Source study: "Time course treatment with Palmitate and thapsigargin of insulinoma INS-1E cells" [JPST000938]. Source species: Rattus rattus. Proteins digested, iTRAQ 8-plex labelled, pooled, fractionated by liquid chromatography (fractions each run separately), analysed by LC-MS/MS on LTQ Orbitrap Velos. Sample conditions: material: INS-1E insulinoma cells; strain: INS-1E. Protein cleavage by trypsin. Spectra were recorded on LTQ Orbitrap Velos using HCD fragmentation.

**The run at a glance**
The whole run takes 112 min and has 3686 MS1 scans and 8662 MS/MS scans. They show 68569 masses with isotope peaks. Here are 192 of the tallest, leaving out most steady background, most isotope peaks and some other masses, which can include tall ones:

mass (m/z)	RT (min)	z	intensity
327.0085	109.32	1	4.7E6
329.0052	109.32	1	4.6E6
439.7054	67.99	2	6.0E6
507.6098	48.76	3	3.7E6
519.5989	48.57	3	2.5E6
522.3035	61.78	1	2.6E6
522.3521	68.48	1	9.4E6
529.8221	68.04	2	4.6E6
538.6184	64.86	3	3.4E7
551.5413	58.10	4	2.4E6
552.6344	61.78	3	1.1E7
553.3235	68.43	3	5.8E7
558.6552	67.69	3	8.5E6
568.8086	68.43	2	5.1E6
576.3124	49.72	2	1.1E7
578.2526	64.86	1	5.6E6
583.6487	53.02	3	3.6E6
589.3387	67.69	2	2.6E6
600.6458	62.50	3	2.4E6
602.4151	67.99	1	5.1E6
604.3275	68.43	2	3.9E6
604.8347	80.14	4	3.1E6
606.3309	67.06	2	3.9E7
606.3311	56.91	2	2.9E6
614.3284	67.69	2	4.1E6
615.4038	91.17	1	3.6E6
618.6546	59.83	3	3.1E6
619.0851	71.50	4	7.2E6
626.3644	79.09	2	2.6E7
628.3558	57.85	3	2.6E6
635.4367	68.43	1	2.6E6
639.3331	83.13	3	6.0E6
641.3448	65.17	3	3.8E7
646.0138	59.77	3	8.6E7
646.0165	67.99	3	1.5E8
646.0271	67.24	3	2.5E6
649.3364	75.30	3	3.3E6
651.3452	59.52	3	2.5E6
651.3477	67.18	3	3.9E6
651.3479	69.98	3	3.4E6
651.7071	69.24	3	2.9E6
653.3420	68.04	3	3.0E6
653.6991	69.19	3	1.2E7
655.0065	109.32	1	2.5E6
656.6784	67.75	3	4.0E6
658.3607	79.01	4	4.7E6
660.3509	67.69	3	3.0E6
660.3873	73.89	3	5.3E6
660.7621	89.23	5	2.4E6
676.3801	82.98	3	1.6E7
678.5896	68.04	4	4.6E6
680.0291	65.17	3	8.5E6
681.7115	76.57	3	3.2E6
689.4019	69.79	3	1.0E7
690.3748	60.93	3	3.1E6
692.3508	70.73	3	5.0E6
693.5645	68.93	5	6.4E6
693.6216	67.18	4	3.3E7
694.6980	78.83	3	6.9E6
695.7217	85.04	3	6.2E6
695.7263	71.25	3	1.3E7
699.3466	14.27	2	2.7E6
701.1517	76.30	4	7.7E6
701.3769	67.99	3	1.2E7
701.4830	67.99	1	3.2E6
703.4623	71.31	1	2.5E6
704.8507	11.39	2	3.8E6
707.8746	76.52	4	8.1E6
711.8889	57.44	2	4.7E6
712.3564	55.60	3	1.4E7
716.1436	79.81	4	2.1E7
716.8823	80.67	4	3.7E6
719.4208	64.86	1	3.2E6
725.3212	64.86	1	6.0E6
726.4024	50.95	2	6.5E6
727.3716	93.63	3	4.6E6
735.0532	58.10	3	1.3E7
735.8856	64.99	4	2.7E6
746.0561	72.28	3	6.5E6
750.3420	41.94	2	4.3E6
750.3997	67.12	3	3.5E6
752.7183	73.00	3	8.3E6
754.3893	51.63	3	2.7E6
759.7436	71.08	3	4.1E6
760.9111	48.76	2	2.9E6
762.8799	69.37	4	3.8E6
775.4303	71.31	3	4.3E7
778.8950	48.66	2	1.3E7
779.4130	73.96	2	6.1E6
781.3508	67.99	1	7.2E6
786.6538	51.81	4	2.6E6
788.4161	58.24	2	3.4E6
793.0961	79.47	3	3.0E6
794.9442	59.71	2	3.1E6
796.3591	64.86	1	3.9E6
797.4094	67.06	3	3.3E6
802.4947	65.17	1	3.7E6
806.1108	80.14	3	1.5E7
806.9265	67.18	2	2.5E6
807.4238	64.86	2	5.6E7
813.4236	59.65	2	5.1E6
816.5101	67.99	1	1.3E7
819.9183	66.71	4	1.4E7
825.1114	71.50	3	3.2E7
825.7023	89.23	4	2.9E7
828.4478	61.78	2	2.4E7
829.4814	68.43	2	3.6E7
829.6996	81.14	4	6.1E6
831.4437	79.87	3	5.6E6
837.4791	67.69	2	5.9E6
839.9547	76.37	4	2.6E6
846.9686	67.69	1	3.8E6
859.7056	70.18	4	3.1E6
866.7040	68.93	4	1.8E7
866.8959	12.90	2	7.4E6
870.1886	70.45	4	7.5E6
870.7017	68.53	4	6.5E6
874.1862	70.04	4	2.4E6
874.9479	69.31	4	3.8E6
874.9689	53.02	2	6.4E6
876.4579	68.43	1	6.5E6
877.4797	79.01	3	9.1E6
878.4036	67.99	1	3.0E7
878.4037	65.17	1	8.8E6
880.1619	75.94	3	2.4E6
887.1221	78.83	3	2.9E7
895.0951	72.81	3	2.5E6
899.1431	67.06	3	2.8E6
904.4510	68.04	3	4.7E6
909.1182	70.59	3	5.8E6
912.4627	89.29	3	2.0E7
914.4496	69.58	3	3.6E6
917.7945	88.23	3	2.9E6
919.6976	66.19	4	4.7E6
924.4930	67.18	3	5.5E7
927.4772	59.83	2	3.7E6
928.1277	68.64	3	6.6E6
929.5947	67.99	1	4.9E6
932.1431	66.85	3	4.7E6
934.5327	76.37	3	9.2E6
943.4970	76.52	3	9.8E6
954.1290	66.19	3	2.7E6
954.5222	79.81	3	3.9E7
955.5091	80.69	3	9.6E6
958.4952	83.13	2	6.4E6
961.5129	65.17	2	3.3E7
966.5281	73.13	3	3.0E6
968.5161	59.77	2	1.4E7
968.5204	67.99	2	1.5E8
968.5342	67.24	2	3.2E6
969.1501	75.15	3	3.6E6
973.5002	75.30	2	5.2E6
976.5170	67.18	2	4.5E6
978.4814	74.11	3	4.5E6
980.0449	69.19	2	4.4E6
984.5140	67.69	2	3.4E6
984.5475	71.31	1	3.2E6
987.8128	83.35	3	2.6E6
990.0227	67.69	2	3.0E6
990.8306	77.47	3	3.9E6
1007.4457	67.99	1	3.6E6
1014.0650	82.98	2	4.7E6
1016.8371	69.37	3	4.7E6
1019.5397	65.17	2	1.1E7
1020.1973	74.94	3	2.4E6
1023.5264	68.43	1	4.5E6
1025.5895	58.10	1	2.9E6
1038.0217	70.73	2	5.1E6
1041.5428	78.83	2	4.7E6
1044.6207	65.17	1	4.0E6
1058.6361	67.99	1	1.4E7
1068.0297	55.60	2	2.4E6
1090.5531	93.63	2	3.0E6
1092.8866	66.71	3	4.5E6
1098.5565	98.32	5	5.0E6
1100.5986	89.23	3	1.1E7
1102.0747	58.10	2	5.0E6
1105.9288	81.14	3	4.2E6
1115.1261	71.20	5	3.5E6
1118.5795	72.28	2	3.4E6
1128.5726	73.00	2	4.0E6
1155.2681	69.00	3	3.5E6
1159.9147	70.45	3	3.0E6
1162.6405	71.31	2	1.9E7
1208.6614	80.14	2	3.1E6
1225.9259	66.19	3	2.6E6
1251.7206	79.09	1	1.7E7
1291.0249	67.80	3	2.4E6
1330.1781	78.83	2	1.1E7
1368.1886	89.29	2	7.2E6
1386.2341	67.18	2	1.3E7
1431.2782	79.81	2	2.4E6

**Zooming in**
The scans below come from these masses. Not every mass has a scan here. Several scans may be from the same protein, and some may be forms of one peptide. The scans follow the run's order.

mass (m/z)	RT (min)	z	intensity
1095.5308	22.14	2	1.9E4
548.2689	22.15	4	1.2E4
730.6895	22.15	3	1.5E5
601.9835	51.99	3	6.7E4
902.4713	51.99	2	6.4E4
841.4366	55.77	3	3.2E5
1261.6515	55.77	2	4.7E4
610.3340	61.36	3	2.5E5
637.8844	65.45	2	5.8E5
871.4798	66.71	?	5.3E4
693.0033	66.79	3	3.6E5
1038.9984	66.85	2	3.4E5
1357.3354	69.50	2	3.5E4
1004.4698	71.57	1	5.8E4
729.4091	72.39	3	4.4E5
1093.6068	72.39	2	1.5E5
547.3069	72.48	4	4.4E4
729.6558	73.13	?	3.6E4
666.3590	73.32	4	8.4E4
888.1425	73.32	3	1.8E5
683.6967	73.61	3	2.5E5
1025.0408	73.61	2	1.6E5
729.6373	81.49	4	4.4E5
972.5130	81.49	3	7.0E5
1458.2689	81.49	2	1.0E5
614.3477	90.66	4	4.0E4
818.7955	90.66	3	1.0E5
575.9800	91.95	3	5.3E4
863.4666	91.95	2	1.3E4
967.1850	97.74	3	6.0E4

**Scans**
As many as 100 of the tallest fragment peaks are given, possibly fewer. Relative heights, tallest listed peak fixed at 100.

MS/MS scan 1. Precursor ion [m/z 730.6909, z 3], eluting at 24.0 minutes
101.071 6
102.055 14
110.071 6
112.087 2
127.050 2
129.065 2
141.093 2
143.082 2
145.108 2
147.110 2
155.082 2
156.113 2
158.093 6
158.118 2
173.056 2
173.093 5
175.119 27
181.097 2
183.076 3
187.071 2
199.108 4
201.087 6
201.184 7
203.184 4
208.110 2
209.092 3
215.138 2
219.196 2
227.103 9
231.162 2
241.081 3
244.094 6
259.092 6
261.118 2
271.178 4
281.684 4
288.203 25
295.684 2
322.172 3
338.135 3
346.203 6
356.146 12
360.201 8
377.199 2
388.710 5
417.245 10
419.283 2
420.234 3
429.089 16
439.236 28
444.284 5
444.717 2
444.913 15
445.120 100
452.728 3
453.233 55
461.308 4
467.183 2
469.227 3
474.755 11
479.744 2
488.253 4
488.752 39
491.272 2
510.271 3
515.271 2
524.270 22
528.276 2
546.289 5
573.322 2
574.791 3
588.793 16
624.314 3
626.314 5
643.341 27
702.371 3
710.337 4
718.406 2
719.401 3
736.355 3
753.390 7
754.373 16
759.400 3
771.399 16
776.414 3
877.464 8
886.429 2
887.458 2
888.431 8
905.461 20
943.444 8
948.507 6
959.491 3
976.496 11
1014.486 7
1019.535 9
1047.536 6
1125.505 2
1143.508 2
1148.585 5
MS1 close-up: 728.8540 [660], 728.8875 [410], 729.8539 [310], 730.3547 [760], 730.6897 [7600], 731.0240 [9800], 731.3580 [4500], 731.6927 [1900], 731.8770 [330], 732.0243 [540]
Ions assigned: 175.119 (y1); 288.203 (y2); 417.245 (y3); 546.289 (y4); 643.341 (y5); 322.172 (y5^2); 771.399 (y6); 886.429 (y7); 943.444 (y8); 1014.486 (y9); 1143.508 (y10); 461.308 (b1); 231.162 (b1^2); 295.684 (b2^2); 719.401 (b3); 360.201 (b3^2); 776.414 (b4); 388.710 (b4^2); 905.461 (b5); 453.233 (b5^2); 976.496 (b6); 488.752 (b6^2); 1047.536 (b7); 524.270 (b7^2); 588.793 (b8^2); 624.314 (b9^2); 710.337 (b11^2); 158.093 (y1-NH3); 271.178 (y2-NH3); 528.276 (y4-H2O); 626.314 (y5-NH3); 753.390 (y6-H2O); 754.373 (y6-NH3); 377.199 (y6-H2O^2); 1125.505 (y10-H2O); 573.322 (b2-NH3); 702.371 (b3-NH3); 759.400 (b4-NH3); 887.458 (b5-H2O); 888.431 (b5-NH3); 444.717 (b5-NH3^2); 959.491 (b6-NH3); 479.744 (b6-H2O^2); 515.271 (b7-H2O^2); 877.464 (a5); 948.507 (a6); 1019.535 (a7); 129.065 (int(AG)); 143.082 (int(AA)); 173.056 (int(GD)); 173.093 (int(EA-CO)); 183.076 (int(EA-H2O)); 187.071 (int(EG)); 199.108 (int(PE-CO)); 201.087 (int(EA)); 209.092 (int(PE-H2O)); 227.103 (int(PE)); 241.081 (int(EE-H2O)); 244.094 (int(DQ)); 259.092 (int(EE)); 338.135 (int(PEE-H2O)); 356.146 (int(PEE)); 469.227 (int(PEEL)); 101.071 (Q immonium); 102.055 (E immonium); 112.087 (R-NH3 immonium)
Potential peptides:
* (+304.21)-REEGEAAEAGDQPEELR	very high, 99%

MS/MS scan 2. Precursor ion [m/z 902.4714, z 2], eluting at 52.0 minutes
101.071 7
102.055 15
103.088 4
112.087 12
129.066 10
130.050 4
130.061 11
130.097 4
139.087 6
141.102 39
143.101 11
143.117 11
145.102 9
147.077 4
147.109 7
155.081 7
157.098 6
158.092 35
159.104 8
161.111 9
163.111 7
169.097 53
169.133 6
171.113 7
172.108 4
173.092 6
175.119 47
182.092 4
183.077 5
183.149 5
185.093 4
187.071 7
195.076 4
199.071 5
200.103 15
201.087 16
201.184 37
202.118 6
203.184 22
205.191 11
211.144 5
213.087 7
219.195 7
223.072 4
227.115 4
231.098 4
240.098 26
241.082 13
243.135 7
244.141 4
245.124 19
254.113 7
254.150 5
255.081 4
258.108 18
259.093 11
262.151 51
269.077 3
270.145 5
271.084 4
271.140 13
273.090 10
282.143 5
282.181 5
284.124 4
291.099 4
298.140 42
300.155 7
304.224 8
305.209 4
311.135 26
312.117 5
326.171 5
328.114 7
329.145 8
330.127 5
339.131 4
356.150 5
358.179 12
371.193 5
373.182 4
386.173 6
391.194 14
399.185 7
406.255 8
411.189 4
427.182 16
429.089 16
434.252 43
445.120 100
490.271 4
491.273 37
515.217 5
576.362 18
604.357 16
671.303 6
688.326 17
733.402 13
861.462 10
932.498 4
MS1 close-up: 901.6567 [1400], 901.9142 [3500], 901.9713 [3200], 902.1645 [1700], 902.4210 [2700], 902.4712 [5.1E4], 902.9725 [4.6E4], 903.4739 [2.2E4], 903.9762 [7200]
Ions assigned: 175.119 (y1); 262.151 (y2); 391.194 (y3); 688.326 (y6); 434.252 (b1); 491.273 (b2); 604.357 (b3); 733.402 (b4); 861.462 (b5); 932.498 (b6); 158.092 (y1-NH3); 244.141 (y2-H2O); 245.124 (y2-NH3); 373.182 (y3-H2O); 671.303 (y6-NH3); 576.362 (a3); 271.140 (int(QAA)); 282.143 (int(GLE-H2O)); 282.181 (int(ALP)); 298.140 (int(PAE)); 300.155 (int(GLE)); 311.135 (int(EQA-H2O)); 312.117 (int(AEE-H2O)); 329.145 (int(EQA)); 330.127 (int(AEE)); 371.193 (int(LEQ)); 427.182 (int(PAEE)); 101.071 (Q immonium); 102.055 (E immonium); 112.087 (R-NH3 immonium); 305.209 (tag ion)
Potential peptides:
* (+304.21)-EGLEQAALPAEESR	very high, 99%

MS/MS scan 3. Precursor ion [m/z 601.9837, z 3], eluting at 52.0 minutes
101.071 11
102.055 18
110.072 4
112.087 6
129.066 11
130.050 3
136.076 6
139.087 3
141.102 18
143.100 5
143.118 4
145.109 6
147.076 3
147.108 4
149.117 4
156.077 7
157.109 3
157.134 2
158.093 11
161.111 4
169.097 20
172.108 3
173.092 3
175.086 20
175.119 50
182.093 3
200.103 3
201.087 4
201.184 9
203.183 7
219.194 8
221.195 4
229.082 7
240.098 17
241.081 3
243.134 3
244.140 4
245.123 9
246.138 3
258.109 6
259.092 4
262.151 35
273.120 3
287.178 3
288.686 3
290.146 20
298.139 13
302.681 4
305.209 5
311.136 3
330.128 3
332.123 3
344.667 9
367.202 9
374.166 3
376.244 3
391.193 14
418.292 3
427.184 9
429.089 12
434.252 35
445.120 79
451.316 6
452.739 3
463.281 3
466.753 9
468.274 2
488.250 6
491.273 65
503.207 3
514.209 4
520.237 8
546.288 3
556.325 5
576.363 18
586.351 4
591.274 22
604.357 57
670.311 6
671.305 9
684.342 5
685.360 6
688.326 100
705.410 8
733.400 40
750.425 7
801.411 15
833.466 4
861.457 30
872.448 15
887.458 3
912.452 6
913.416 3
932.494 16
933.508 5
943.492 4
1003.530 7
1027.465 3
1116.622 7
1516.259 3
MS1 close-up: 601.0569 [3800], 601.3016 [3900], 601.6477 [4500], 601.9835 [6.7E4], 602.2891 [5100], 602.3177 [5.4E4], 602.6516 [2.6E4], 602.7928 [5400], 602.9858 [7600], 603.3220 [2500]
Same neutral mass as scan 2, in a different charge state and at about the same time. Recurring here: that scan's b3, b4, b5, b6, y1, y2, y3 and y6.
Ions assigned: 175.119 (y1); 262.151 (y2); 391.193 (y3); 520.237 (y4); 591.274 (y5); 688.326 (y6); 344.667 (y6^2); 801.411 (y7); 872.448 (y8); 943.492 (y9); 434.252 (b1); 491.273 (b2); 604.357 (b3); 733.400 (b4); 861.457 (b5); 932.494 (b6); 1003.530 (b7); 1116.622 (b8); 157.109 (y1-H2O); 158.093 (y1-NH3); 244.140 (y2-H2O); 245.123 (y2-NH3); 374.166 (y3-NH3); 503.207 (y4-NH3); 670.311 (y6-H2O); 671.305 (y6-NH3); 586.351 (b3-H2O); 463.281 (a2); 576.363 (a3); 705.410 (a4); 833.466 (a5); 141.102 (int(PA-CO)); 169.097 (int(PA)); 172.108 (int(QA-CO)); 173.092 (int(AE-CO)); 200.103 (int(QA)); 201.087 (int(AE)); 240.098 (int(EQ-H2O)); 241.081 (int(EE-H2O)); 243.134 (int(LE)); 258.109 (int(EQ)); 259.092 (int(EE)); 298.139 (int(PAE)); 330.128 (int(AEE)); 427.184 (int(PAEE)); 514.209 (int(PAEES)); 101.071 (Q immonium); 102.055 (E immonium); 112.087 (R-NH3 immonium); 305.209 (tag ion); 933.508 (b6+i)
Potential peptides:
* (+304.21)-EGLEQAALPAEESR	very high, 99%

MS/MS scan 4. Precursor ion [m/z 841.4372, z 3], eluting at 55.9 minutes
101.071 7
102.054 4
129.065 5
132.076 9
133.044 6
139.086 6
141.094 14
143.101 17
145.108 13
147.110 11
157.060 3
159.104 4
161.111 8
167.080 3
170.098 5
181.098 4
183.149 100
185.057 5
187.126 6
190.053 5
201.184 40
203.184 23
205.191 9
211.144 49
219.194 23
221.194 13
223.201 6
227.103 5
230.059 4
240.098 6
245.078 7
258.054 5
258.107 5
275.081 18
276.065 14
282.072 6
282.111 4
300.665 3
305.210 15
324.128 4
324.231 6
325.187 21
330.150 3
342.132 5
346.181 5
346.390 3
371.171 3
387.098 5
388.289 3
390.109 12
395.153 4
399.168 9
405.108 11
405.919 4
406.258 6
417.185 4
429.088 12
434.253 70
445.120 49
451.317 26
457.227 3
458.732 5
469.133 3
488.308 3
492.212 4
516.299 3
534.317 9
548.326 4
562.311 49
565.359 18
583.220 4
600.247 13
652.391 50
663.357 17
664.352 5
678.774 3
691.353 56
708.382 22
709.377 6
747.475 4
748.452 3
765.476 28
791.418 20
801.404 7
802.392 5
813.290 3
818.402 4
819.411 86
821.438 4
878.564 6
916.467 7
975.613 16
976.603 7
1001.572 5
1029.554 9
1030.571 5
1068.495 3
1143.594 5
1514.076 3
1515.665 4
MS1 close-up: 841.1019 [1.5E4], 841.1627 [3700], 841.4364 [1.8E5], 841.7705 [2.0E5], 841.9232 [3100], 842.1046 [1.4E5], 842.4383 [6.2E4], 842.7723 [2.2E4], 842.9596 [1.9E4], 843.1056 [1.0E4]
Ions assigned: 451.317 (y1); 565.359 (y2); 652.391 (y3); 765.476 (y4); 878.564 (y5); 975.613 (y6); 488.308 (y6^2); 434.253 (b1); 562.311 (b2); 691.353 (b3); 819.411 (b4); 916.467 (b5); 1029.554 (b6); 1143.594 (b7); 548.326 (y2-NH3); 747.475 (y4-H2O); 748.452 (y4-NH3); 801.404 (b4-H2O); 802.392 (b4-NH3); 406.258 (a1); 534.317 (a2); 663.357 (a3); 791.418 (a4); 324.231 (int(PIL)); 325.187 (int(PLN)); 342.132 (int(DEP)); 387.098 (int(C(+57.02)DE-H2O)); 390.109 (int(NC(+57.02)D)); 405.108 (int(C(+57.02)DE)); 600.247 (int(PLNC(+57.02)D)); 101.071 (Q immonium); 102.054 (E immonium); 133.044 (C(cam) immonium); 305.210 (tag ion); 664.352 (a3+i); 976.603 (y6+i); 1030.571 (b6+i)
Potential peptides:
* (+304.21)-EQEQPLNC(+57.02)DEPILSNK(+304.21)	very high, 99%

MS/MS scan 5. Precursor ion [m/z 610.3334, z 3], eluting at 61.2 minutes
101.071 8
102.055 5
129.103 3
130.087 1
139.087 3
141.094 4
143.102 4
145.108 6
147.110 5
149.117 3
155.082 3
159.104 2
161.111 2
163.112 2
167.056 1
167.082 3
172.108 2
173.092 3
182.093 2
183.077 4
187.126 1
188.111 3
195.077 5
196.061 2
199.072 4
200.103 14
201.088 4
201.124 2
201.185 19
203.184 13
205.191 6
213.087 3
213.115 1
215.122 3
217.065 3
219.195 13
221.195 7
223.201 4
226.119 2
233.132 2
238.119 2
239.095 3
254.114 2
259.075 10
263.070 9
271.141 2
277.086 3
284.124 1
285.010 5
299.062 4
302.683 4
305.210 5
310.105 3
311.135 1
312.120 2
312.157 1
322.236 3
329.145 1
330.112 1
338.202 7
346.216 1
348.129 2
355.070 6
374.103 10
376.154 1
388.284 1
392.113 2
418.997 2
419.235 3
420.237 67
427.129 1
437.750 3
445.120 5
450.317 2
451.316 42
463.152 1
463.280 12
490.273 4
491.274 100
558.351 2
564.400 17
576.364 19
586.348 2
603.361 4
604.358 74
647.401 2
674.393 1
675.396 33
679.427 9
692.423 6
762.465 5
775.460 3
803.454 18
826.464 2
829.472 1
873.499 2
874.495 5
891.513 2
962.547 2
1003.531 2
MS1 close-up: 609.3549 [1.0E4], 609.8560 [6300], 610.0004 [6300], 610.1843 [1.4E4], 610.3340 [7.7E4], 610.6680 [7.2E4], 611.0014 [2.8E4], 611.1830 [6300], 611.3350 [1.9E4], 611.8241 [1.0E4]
Ions assigned: 451.316 (y1); 564.400 (y2); 679.427 (y3); 826.464 (y4); 420.237 (b1); 491.274 (b2); 604.358 (b3); 675.396 (b4); 803.454 (b5); 874.495 (b6); 1003.531 (b7); 762.465 (y4-CH4SO); 891.513 (y5-CH4SO); 962.547 (y6-CH4SO); 586.348 (b3-H2O); 463.280 (a2); 576.364 (a3); 647.401 (a4); 775.460 (a5); 172.108 (int(AQ-CO)); 173.092 (int(AE-CO)); 183.077 (int(AE-H2O)); 200.103 (int(AQ)); 201.088 (int(AE)); 259.075 (int(EM(+15.99)-H2O)); 263.070 (int(M(+15.99)D)); 271.141 (int(AQA)); 277.086 (int(EM(+15.99))); 311.135 (int(QAE-H2O)); 329.145 (int(QAE)); 374.103 (int(EM(+15.99)D-H2O)); 376.154 (int(M(+15.99)DL)); 392.113 (int(EM(+15.99)D)); 463.152 (int(AEM(+15.99)D)); 101.071 (Q immonium); 102.055 (E immonium); 305.210 (tag ion)
Potential peptides:
* (+304.21)-DAIAQAEM(+15.99)DLK(+304.21)	very high, 99%

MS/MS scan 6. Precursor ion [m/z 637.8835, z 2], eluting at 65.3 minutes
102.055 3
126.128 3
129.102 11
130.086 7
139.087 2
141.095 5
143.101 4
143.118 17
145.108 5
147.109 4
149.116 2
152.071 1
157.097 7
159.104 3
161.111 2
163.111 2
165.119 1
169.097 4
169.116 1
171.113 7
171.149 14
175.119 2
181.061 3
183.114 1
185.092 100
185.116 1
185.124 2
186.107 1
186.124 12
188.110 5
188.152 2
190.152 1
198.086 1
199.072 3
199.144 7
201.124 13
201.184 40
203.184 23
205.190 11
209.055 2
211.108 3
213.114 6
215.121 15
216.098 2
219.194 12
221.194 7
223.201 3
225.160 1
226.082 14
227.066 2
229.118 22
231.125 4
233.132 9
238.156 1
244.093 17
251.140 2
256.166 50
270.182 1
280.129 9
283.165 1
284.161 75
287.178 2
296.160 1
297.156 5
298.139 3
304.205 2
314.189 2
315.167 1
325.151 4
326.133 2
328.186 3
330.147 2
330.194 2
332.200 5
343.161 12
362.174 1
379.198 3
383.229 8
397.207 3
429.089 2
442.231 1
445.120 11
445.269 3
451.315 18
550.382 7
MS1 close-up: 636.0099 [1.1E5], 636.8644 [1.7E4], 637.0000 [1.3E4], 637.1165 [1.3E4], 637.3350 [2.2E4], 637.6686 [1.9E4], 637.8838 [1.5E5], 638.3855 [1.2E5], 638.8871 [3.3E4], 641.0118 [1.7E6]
Ions assigned: 451.315 (y1); 550.382 (y2); 185.092 (b2); 284.161 (b3); 383.229 (b4); 157.097 (a2); 256.166 (a3); 270.182 (int(AVV)); 325.151 (int(VEN-H2O)); 328.186 (int(VVE)); 343.161 (int(VEN)); 442.231 (int(VVEN)); 102.055 (E immonium)
Potential peptides:
* (+42.01)-AAVVENVVK(+304.21)	very high, 99%

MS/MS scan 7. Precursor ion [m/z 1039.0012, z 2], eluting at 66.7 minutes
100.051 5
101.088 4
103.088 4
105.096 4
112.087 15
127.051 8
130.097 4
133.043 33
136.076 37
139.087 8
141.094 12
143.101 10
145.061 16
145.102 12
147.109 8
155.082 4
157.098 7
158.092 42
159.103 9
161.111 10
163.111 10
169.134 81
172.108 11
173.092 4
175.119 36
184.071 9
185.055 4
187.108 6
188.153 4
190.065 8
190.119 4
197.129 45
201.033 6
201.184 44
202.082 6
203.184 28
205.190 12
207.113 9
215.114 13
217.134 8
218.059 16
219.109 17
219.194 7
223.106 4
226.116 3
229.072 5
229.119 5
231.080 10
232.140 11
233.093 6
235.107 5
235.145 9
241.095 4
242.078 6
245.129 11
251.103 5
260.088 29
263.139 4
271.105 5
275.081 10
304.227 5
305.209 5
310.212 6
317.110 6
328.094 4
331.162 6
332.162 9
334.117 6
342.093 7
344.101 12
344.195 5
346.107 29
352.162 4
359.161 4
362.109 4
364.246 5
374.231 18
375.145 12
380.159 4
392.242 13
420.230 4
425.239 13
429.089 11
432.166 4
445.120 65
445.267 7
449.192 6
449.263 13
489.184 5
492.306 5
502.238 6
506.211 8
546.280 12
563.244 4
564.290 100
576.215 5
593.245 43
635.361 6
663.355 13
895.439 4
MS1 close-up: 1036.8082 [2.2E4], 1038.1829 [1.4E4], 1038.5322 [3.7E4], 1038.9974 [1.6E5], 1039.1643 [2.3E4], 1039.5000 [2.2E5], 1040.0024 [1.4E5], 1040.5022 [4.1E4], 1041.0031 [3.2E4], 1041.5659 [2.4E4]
Ions assigned: 175.119 (y1); 232.140 (y2); 449.192 (y4); 506.211 (y5); 593.245 (y6); 392.242 (b1); 449.263 (b2); 564.290 (b3); 663.355 (b4); 158.092 (y1-NH3); 215.114 (y2-NH3); 375.145 (y3-NH3); 432.166 (y4-NH3); 489.184 (y5-NH3); 576.215 (y6-NH3); 546.280 (b3-H2O); 895.439 (b6-H2O); 364.246 (a1); 635.361 (a4); 184.071 (int(SGG-H2O)); 202.082 (int(SGG)); 242.078 (int(DSG-H2O)); 260.088 (int(DSG)); 275.081 (int(GGC(+57.02))); 310.212 (int(PVL)); 317.110 (int(DSGG)); 332.162 (int(SFP)); 344.195 (int(FPV)); 362.109 (int(SGGC(+57.02))); 425.239 (int(PVLD)); 112.087 (R-NH3 immonium); 133.043 (C(cam) immonium); 136.076 (Y immonium); 305.209 (tag ion)
Potential peptides:
* (+304.21)-SGDVYSFPVLDSGGC(+57.02)GR	very high, 99%

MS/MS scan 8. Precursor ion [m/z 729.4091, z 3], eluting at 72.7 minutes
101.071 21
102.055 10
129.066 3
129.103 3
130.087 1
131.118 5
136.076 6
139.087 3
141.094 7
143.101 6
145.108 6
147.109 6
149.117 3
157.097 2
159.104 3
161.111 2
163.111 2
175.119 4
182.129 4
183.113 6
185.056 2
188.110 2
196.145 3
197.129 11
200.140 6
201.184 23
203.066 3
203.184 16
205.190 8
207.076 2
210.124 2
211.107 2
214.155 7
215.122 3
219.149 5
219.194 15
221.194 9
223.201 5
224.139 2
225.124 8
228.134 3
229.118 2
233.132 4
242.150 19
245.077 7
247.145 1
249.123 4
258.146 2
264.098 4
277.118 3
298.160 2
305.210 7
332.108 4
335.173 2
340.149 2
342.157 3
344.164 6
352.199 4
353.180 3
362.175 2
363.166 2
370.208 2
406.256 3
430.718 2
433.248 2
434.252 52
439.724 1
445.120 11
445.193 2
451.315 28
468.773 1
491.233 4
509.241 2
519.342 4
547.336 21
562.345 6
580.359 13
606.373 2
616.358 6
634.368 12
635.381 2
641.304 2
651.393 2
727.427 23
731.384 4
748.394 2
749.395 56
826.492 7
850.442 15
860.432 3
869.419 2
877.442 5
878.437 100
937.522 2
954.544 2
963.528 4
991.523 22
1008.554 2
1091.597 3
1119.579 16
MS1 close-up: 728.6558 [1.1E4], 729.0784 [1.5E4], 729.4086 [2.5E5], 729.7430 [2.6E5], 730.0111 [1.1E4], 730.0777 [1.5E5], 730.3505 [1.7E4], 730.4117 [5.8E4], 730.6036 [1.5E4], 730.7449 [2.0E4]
Ions assigned: 451.315 (y1); 580.359 (y2); 727.427 (y3); 826.492 (y4); 954.544 (y5); 434.252 (b1); 547.336 (b2); 634.368 (b3); 749.395 (b4); 878.437 (b5); 991.523 (b6); 1119.579 (b7); 562.345 (y2-H2O); 937.522 (y5-NH3); 468.773 (y5-H2O^2); 616.358 (b3-H2O); 731.384 (b4-H2O); 860.432 (b5-H2O); 406.256 (a1); 519.342 (a2); 606.373 (a3); 850.442 (a5); 963.528 (a6); 1091.597 (a7); 185.056 (int(SD-H2O)); 200.140 (int(QV-CO)); 203.066 (int(SD)); 214.155 (int(IQ-CO)); 219.149 (int(VF-CO)); 228.134 (int(QV)); 242.150 (int(IQ)); 245.077 (int(DE)); 247.145 (int(VF)); 249.123 (int(FE-CO)); 277.118 (int(FE)); 332.108 (int(SDE)); 370.208 (int(QIQ)); 445.193 (int(LSDE)); 101.071 (Q immonium); 102.055 (E immonium); 305.210 (tag ion); 635.381 (b3+i)
Potential peptides:
* (+304.21)-ELSDEIQIQVFEK(+304.21)	very high, 99%

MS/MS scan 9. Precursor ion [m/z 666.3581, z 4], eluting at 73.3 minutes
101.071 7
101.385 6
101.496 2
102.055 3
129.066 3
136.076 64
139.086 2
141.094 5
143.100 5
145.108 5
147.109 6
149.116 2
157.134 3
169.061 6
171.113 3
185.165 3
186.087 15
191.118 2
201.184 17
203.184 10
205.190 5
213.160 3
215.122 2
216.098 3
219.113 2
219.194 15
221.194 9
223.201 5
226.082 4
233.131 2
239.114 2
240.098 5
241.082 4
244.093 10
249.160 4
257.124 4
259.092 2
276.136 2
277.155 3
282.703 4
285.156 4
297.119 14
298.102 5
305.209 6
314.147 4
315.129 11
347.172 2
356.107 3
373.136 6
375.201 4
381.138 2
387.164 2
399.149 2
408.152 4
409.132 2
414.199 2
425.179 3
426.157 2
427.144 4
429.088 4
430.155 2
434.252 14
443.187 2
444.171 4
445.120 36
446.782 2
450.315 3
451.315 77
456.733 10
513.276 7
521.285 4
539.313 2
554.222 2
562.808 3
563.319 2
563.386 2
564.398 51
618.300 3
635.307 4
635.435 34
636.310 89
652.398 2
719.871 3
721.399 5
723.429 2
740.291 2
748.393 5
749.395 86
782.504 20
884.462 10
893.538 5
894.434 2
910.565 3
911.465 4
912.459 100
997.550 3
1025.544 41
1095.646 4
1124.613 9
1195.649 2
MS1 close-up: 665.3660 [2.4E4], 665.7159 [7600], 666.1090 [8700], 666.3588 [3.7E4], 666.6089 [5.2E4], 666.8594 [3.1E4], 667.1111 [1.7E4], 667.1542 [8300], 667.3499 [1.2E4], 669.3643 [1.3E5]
Ions assigned: 451.315 (y1); 564.398 (y2); 282.703 (y2^2); 635.435 (y3); 782.504 (y4); 910.565 (y5); 1095.646 (y7); 434.252 (b1); 521.285 (b2); 636.310 (b3); 749.395 (b4); 912.459 (b5); 1025.544 (b6); 1124.613 (b7); 1195.649 (b8); 893.538 (y5-NH3); 618.300 (b3-H2O); 721.399 (a4); 884.462 (a5); 997.550 (a6); 171.113 (int(VA)); 185.165 (int(IV-CO)); 186.087 (int(AN)); 191.118 (int(FA-CO)); 213.160 (int(IV)); 216.098 (int(NE-CO)); 219.113 (int(FA)); 226.082 (int(NE-H2O)); 241.082 (int(EE-H2O)); 244.093 (int(NE)); 249.160 (int(IY-CO)); 257.124 (int(QQ)); 259.092 (int(EE)); 276.136 (int(QF)); 277.155 (int(IY)); 285.156 (int(VAN)); 297.119 (int(ANE-H2O)); 314.147 (int(GQQ)); 315.129 (int(ANE)); 347.172 (int(QFA)); 373.136 (int(NEE)); 414.199 (int(VANE)); 430.155 (int(NEEG)); 443.187 (int(EGQQ)); 444.171 (int(ANEE)); 101.071 (Q immonium); 102.055 (E immonium); 136.076 (Y immonium); 305.209 (tag ion)
Potential peptides:
* (+304.21)-ESDIYIVANEEGQQFALK(+304.21)	very high, 99%

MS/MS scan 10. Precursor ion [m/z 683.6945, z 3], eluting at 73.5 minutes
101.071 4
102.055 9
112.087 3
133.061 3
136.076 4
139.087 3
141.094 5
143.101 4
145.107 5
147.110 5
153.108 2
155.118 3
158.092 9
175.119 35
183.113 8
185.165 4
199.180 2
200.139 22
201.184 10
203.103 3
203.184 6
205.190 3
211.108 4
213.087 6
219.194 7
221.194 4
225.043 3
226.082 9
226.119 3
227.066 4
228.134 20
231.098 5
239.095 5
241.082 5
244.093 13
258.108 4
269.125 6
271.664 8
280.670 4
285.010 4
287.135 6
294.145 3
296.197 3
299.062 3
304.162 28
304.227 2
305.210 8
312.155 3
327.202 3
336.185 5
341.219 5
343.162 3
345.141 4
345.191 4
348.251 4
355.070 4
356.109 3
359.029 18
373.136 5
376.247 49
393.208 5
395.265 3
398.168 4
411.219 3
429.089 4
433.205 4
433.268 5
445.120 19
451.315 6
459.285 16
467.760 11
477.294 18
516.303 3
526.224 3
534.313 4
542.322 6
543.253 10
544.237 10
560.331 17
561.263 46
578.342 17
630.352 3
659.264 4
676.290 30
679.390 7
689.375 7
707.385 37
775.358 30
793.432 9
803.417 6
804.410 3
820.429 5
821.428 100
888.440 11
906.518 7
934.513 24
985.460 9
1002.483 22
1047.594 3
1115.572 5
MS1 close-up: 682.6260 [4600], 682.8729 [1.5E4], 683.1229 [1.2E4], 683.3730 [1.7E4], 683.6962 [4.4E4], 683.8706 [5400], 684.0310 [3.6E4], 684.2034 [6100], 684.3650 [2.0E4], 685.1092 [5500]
Ions assigned: 175.119 (y1); 304.162 (y2); 433.205 (y3); 561.263 (y4); 676.290 (y5); 775.358 (y6); 888.440 (y7); 1002.483 (y8); 1115.572 (y9); 376.247 (b1); 477.294 (b2); 578.342 (b3); 707.385 (b4); 821.428 (b5); 934.513 (b6); 1047.594 (b7); 158.092 (y1-NH3); 287.135 (y2-NH3); 543.253 (y4-H2O); 544.237 (y4-NH3); 659.264 (y5-NH3); 985.460 (y8-NH3); 459.285 (b2-H2O); 560.331 (b3-H2O); 689.375 (b4-H2O); 803.417 (b5-H2O); 804.410 (b5-NH3); 348.251 (a1); 679.390 (a4); 793.432 (a5); 906.518 (a6); 200.139 (int(NL-CO)); 203.103 (int(TT)); 213.087 (int(TE-H2O)); 226.082 (int(EN-H2O)); 228.134 (int(NL)); 231.098 (int(TE)); 244.093 (int(EN)); 258.108 (int(QE)); 327.202 (int(NLV)); 341.219 (int(NLL)); 343.162 (int(VDQ)); 345.141 (int(TEN)); 373.136 (int(DQE)); 101.071 (Q immonium); 102.055 (E immonium); 112.087 (R-NH3 immonium); 305.210 (tag ion)
Potential peptides:
* (+304.21)-ATTENLLNLVDQEER	very high, 99%

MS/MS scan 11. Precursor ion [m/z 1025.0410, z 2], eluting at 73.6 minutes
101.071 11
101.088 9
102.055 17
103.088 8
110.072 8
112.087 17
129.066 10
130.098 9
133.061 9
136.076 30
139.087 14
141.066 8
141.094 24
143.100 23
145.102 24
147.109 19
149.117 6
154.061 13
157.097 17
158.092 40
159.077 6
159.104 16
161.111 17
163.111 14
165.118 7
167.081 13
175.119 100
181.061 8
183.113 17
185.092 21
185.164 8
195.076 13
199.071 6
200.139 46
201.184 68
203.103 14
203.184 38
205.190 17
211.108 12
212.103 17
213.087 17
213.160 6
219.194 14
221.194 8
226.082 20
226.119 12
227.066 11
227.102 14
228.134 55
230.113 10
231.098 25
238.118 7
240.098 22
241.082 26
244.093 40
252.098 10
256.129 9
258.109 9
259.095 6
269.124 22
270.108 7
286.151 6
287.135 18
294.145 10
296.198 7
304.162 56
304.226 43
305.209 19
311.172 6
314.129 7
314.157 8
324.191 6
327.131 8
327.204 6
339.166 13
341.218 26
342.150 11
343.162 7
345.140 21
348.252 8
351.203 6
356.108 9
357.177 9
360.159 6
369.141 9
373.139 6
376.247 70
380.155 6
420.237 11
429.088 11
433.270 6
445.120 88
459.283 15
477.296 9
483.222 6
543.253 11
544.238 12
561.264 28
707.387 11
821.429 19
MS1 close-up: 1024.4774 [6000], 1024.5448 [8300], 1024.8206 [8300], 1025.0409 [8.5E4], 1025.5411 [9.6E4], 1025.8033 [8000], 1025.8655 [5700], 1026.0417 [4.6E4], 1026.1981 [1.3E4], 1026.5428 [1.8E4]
Same neutral mass as scan 10, in a different charge state and at about the same time. Shared peaks include scan 10's b1, b2, b4, b5, y1, y2 and y4.
Ions assigned: 175.119 (y1); 304.162 (y2); 561.264 (y4); 376.247 (b1); 477.296 (b2); 707.387 (b4); 821.429 (b5); 158.092 (y1-NH3); 286.151 (y2-H2O); 287.135 (y2-NH3); 543.253 (y4-H2O); 544.238 (y4-NH3); 459.283 (b2-H2O); 348.252 (a1); 327.131 (int(TEN-H2O)); 327.204 (int(NLV)); 339.166 (int(ENL-H2O)); 341.218 (int(NLL)); 343.162 (int(VDQ)); 345.140 (int(TEN)); 357.177 (int(ENL)); 373.139 (int(DQE)); 101.071 (Q immonium); 102.055 (E immonium); 112.087 (R-NH3 immonium); 305.209 (tag ion)
Potential peptides:
* (+304.21)-ATTENLLNLVDQEER	very high, 99%

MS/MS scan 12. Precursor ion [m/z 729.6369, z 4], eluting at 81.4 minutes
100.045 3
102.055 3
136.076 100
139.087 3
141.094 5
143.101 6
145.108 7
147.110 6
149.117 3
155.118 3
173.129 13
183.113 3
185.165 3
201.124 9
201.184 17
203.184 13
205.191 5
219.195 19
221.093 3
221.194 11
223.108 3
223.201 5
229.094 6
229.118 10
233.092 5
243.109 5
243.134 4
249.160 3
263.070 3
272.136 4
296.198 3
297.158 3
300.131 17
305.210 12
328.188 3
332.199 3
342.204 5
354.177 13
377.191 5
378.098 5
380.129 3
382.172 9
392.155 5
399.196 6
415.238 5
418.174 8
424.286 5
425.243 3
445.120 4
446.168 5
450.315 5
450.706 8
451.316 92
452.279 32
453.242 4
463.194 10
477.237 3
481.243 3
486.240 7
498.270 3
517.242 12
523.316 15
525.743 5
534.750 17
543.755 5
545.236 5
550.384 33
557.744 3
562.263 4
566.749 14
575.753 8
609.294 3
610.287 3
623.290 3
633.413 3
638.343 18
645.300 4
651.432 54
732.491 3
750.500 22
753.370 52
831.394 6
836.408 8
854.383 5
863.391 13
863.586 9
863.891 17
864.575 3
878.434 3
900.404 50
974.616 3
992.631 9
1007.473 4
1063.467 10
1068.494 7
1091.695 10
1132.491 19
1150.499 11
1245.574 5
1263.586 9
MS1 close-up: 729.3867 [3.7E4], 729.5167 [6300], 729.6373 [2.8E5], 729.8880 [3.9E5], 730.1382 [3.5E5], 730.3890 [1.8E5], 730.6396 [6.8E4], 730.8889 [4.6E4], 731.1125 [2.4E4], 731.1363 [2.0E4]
Ions assigned: 451.316 (y1); 550.384 (y2); 651.432 (y3); 750.500 (y4); 863.586 (y5); 992.631 (y6); 1091.695 (y7); 452.279 (b1); 523.316 (b2); 638.343 (b3); 753.370 (b4); 900.404 (b5); 1063.467 (b6); 1150.499 (b7); 1263.586 (b8); 633.413 (y3-H2O); 732.491 (y4-H2O); 974.616 (y6-H2O); 836.408 (b5-CH4SO); 1132.491 (b7-H2O); 1245.574 (b8-H2O); 424.286 (a1); 173.129 (int(SL-CO)); 183.113 (int(SL-H2O)); 201.124 (int(SL)); 221.093 (int(YG)); 229.094 (int(GGN)); 229.118 (int(VE)); 243.109 (int(GNA)); 243.134 (int(EL)); 263.070 (int(DM(+15.99))); 300.131 (int(GGNA)); 328.188 (int(VVE)); 342.204 (int(VEL)); 378.098 (int(DDM(+15.99))); 392.155 (int(YGGN)); 102.055 (E immonium); 136.076 (Y immonium); 305.210 (tag ion); 864.575 (y5+i)
Potential peptides:
* (+304.21)-FADDM(+15.99)YSLYGGNAVVELVTVK(+304.21)	very high, 99%

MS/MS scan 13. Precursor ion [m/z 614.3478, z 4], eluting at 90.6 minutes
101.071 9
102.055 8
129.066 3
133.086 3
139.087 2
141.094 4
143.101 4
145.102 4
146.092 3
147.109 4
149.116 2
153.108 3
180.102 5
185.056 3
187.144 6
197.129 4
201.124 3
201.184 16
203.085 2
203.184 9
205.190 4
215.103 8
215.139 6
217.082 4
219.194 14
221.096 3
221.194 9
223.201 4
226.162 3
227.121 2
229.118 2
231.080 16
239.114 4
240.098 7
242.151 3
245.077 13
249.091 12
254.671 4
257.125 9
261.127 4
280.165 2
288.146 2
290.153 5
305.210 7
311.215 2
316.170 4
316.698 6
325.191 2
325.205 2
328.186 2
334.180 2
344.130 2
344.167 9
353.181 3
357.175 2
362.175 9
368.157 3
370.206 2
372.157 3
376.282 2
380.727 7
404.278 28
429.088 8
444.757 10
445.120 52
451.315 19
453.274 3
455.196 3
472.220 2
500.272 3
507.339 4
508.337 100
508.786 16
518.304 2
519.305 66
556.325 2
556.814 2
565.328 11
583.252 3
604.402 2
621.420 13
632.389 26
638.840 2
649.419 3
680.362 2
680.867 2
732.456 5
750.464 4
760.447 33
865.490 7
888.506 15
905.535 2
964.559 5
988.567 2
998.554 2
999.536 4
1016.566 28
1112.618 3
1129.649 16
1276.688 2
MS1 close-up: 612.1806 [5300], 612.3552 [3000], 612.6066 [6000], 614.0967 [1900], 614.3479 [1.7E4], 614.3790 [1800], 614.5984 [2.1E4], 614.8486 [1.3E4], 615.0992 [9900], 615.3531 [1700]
Ions assigned: 451.315 (y1); 226.162 (y1^2); 508.337 (y2); 254.671 (y2^2); 621.420 (y3); 311.215 (y3^2); 750.464 (y4); 865.490 (y5); 964.559 (y6); 404.278 (b1); 519.305 (b2); 632.389 (b3); 760.447 (b4); 888.506 (b5); 1016.566 (b6); 1129.649 (b7); 1276.688 (b8); 732.456 (y4-H2O); 998.554 (b6-H2O); 999.536 (b6-NH3); 1112.618 (b7-NH3); 376.282 (a1); 988.567 (a6); 187.144 (int(TI-CO)); 197.129 (int(TI-H2O)); 201.124 (int(DL-CO)); 215.103 (int(VD)); 215.139 (int(TI)); 217.082 (int(DE-CO)); 221.096 (int(M(+15.99)T-CO)); 229.118 (int(DL)); 231.080 (int(M(+15.99)T-H2O)); 242.151 (int(LQ)); 245.077 (int(DE)); 249.091 (int(M(+15.99)T)); 257.125 (int(QQ)); 261.127 (int(IM(+15.99))); 328.186 (int(IVD)); 344.167 (int(IM(+15.99)T-H2O)); 357.175 (int(DLQ)); 362.175 (int(IM(+15.99)T)); 370.206 (int(LQQ)); 101.071 (Q immonium); 102.055 (E immonium); 305.210 (tag ion)
Potential peptides:
* (+304.21)-VDLQQQIM(+15.99)TIVDELGK(+304.21)	very high, 99%

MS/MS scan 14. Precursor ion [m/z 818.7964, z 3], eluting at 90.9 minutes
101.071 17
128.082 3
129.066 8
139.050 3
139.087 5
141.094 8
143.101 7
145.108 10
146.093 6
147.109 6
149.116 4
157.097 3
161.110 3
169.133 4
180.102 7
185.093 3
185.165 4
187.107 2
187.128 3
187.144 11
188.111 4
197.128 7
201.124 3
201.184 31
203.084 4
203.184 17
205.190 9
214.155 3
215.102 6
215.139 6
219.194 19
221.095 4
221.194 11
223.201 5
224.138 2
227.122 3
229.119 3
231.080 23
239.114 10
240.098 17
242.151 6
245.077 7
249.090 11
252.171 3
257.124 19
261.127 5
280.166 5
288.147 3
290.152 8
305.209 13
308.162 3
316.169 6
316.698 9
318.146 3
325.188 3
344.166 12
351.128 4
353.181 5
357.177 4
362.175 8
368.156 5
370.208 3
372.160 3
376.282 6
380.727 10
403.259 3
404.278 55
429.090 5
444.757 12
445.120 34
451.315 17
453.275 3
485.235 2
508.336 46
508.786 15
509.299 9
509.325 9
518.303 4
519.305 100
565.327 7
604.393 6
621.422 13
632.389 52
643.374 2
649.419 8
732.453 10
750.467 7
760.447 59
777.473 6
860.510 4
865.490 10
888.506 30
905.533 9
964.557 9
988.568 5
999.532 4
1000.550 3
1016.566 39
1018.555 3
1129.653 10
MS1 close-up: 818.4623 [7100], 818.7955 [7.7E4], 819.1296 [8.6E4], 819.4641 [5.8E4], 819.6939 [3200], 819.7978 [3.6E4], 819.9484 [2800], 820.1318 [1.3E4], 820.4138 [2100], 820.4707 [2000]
Same neutral mass as scan 13, in a different charge state and at about the same time. Recurring here: that scan's b6, b7, y1, y2, y3, y4, y5 and y6.
Ions assigned: 451.315 (y1); 508.336 (y2); 621.422 (y3); 750.467 (y4); 865.490 (y5); 964.557 (y6); 404.278 (b1); 519.305 (b2); 632.389 (b3); 760.447 (b4); 888.506 (b5); 1016.566 (b6); 1129.653 (b7); 732.453 (y4-H2O); 999.532 (b6-NH3); 376.282 (a1); 604.393 (a3); 860.510 (a5); 988.568 (a6); 187.107 (int(VD-CO)); 187.144 (int(TI-CO)); 197.128 (int(TI-H2O)); 201.124 (int(DL-CO)); 214.155 (int(LQ-CO)); 215.102 (int(VD)); 215.139 (int(TI)); 221.095 (int(M(+15.99)T-CO)); 229.119 (int(DL)); 231.080 (int(M(+15.99)T-H2O)); 242.151 (int(LQ)); 245.077 (int(DE)); 249.090 (int(M(+15.99)T)); 257.124 (int(QQ)); 261.127 (int(IM(+15.99))); 344.166 (int(IM(+15.99)T-H2O)); 357.177 (int(DLQ)); 362.175 (int(IM(+15.99)T)); 370.208 (int(LQQ)); 485.235 (int(DLQQ)); 101.071 (Q immonium); 305.209 (tag ion); 1000.550 (b6-NH3+i)
Potential peptides:
* (+304.21)-VDLQQQIM(+15.99)TIVDELGK(+304.21)	very high, 99%

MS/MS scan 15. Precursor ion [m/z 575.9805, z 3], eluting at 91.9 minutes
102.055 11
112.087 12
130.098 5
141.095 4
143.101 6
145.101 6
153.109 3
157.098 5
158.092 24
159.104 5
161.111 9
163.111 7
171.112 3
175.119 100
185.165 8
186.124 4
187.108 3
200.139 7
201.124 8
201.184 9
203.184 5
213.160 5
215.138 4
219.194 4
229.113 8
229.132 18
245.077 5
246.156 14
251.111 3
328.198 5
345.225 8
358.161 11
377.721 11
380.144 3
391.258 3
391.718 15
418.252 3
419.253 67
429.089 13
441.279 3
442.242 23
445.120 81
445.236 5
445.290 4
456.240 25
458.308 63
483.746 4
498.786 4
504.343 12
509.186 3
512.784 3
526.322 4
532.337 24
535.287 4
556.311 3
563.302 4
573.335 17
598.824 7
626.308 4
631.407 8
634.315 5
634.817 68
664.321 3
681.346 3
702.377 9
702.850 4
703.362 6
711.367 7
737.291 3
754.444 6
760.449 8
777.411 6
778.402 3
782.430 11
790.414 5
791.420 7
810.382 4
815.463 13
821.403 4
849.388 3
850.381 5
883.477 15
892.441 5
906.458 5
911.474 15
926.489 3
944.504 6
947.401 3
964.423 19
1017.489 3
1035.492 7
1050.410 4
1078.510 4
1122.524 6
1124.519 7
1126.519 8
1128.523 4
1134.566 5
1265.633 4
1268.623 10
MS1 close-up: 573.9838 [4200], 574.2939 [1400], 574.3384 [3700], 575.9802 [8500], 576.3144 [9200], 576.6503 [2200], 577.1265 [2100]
Ions assigned: 175.119 (y1); 246.156 (y2); 345.225 (y3); 458.308 (y4); 573.335 (y5); 702.377 (y6); 815.463 (y7); 944.504 (y8); 419.253 (b1); 532.337 (b2); 631.407 (b3); 782.430 (b4); 911.474 (b5); 1268.623 (b8); 158.092 (y1-NH3); 229.132 (y2-NH3); 328.198 (y3-NH3); 441.279 (y4-NH3); 556.311 (y5-NH3); 926.489 (y8-H2O); 1078.510 (y9-NH3); 391.258 (a1); 504.343 (a2); 754.444 (a4); 883.477 (a5); 171.112 (int(VA)); 185.165 (int(IV-CO)); 201.124 (int(DL-CO)); 213.160 (int(IV)); 229.113 (int(DL)); 245.077 (int(ED)); 358.161 (int(IED)); 380.144 (int(VE(+21.98)E)); 102.055 (E immonium); 112.087 (R-NH3 immonium)
Potential peptides:
* (+304.21)-NIVEEIEDLVAR with a sodium ion in place of a proton (+21.982 Da) (unlocalised)	high, 90%

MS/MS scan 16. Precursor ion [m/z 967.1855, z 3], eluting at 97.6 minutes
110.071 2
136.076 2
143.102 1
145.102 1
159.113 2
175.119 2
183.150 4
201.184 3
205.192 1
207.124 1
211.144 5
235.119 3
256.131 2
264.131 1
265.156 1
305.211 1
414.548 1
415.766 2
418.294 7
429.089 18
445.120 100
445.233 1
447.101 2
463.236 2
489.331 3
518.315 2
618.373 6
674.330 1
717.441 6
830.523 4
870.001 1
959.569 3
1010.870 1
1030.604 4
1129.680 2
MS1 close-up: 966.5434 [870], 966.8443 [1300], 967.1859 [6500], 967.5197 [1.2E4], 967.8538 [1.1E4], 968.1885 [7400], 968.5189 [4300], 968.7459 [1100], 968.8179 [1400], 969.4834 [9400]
Ions assigned: 265.156 (y2); 418.294 (b1); 489.331 (b2); 618.373 (b3); 717.441 (b4); 830.523 (b5); 959.569 (b6); 1030.604 (b7); 1129.680 (b8); 110.071 (H immonium); 305.211 (tag ion)
Potential peptides:
* (+304.21)-LAEVLEAVM(+15.99)PHLDQTPSPLVSSVF	low, 55%
* (+304.21)-LAEVLEAVMP(+15.99)HLDQTPSPLVSSVF	very low, 10%
* (+304.21)-LAEVLEAVMPH(+15.99)LDQTPSPLVSSVF	very low, 10%
* (+304.21)-LAEVLEAVMPHLDQTP(+15.99)SPLVSSVF	very low, 5%
Positional isomers that this scan does not fully resolve.

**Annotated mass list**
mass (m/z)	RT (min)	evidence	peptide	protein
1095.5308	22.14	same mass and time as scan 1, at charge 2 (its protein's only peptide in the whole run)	(+304.21)-REEGEAAEAGDQPEELR	Ptpn23 (rests on one peptide)
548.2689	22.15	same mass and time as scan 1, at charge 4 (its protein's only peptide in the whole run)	(+304.21)-REEGEAAEAGDQPEELR	Ptpn23 (rests on one peptide)
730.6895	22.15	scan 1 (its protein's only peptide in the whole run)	(+304.21)-REEGEAAEAGDQPEELR	Ptpn23 (rests on one peptide)
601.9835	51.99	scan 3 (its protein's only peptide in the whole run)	(+304.21)-EGLEQAALPAEESR	Tmx4 (rests on one peptide)
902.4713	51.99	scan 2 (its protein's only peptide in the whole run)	(+304.21)-EGLEQAALPAEESR	Tmx4 (rests on one peptide)
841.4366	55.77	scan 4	(+304.21)-EQEQPLNC(+57.02)DEPILSNK(+304.21)	Pebp1
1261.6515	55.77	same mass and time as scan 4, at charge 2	(+304.21)-EQEQPLNC(+57.02)DEPILSNK(+304.21)	Pebp1
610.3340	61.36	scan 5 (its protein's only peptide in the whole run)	(+304.21)-DAIAQAEM(+15.99)DLK(+304.21)	Mcu (rests on one peptide)
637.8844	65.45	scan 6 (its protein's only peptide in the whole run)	(+42.01)-AAVVENVVK(+304.21)	Dpf2 (rests on one peptide)
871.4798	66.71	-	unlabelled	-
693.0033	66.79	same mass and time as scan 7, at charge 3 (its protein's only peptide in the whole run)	(+304.21)-SGDVYSFPVLDSGGC(+57.02)GR	Wdr4 (rests on one peptide)
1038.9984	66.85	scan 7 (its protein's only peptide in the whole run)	(+304.21)-SGDVYSFPVLDSGGC(+57.02)GR	Wdr4 (rests on one peptide)
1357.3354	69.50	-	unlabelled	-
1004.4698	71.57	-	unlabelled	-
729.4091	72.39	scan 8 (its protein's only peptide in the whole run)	(+304.21)-ELSDEIQIQVFEK(+304.21)	Nup210 (rests on one peptide)
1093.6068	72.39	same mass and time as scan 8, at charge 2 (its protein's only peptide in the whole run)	(+304.21)-ELSDEIQIQVFEK(+304.21)	Nup210 (rests on one peptide)
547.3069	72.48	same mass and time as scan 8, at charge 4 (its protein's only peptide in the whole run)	(+304.21)-ELSDEIQIQVFEK(+304.21)	Nup210 (rests on one peptide)
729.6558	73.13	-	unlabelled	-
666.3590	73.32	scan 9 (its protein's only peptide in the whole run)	(+304.21)-ESDIYIVANEEGQQFALK(+304.21)	Riok2 (rests on one peptide)
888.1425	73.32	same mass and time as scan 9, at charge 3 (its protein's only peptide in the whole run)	(+304.21)-ESDIYIVANEEGQQFALK(+304.21)	Riok2 (rests on one peptide)
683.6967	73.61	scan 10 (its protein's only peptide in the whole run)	(+304.21)-ATTENLLNLVDQEER	Tab3 (rests on one peptide)
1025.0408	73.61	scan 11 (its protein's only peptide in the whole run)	(+304.21)-ATTENLLNLVDQEER	Tab3 (rests on one peptide)
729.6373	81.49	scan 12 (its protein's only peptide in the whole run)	(+304.21)-FADDM(+15.99)YSLYGGNAVVELVTVK(+304.21)	Atp6ap2 (rests on one peptide)
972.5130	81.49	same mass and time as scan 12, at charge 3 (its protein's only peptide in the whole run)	(+304.21)-FADDM(+15.99)YSLYGGNAVVELVTVK(+304.21)	Atp6ap2 (rests on one peptide)
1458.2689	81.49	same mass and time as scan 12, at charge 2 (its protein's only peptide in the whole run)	(+304.21)-FADDM(+15.99)YSLYGGNAVVELVTVK(+304.21)	Atp6ap2 (rests on one peptide)
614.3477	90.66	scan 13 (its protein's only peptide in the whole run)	(+304.21)-VDLQQQIM(+15.99)TIVDELGK(+304.21)	Atat1 (rests on one peptide)
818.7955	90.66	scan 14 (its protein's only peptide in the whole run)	(+304.21)-VDLQQQIM(+15.99)TIVDELGK(+304.21)	Atat1 (rests on one peptide)
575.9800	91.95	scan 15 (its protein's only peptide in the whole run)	(+304.21)-NIVEEIEDLVAR plus a sodium ion in place of a proton (+21.982 Da), site not determined	Rpn2 (rests on one peptide)
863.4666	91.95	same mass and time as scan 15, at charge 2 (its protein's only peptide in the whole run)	(+304.21)-NIVEEIEDLVAR with a sodium ion in place of a proton (+21.982 Da) (unlocalised)	Rpn2 (rests on one peptide)
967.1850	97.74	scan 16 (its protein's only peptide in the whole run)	(+304.21)-LAEVLEAVM(+15.99)PHLDQTPSPLVSSVF (site uncertain)	Ube4a (rests on one peptide)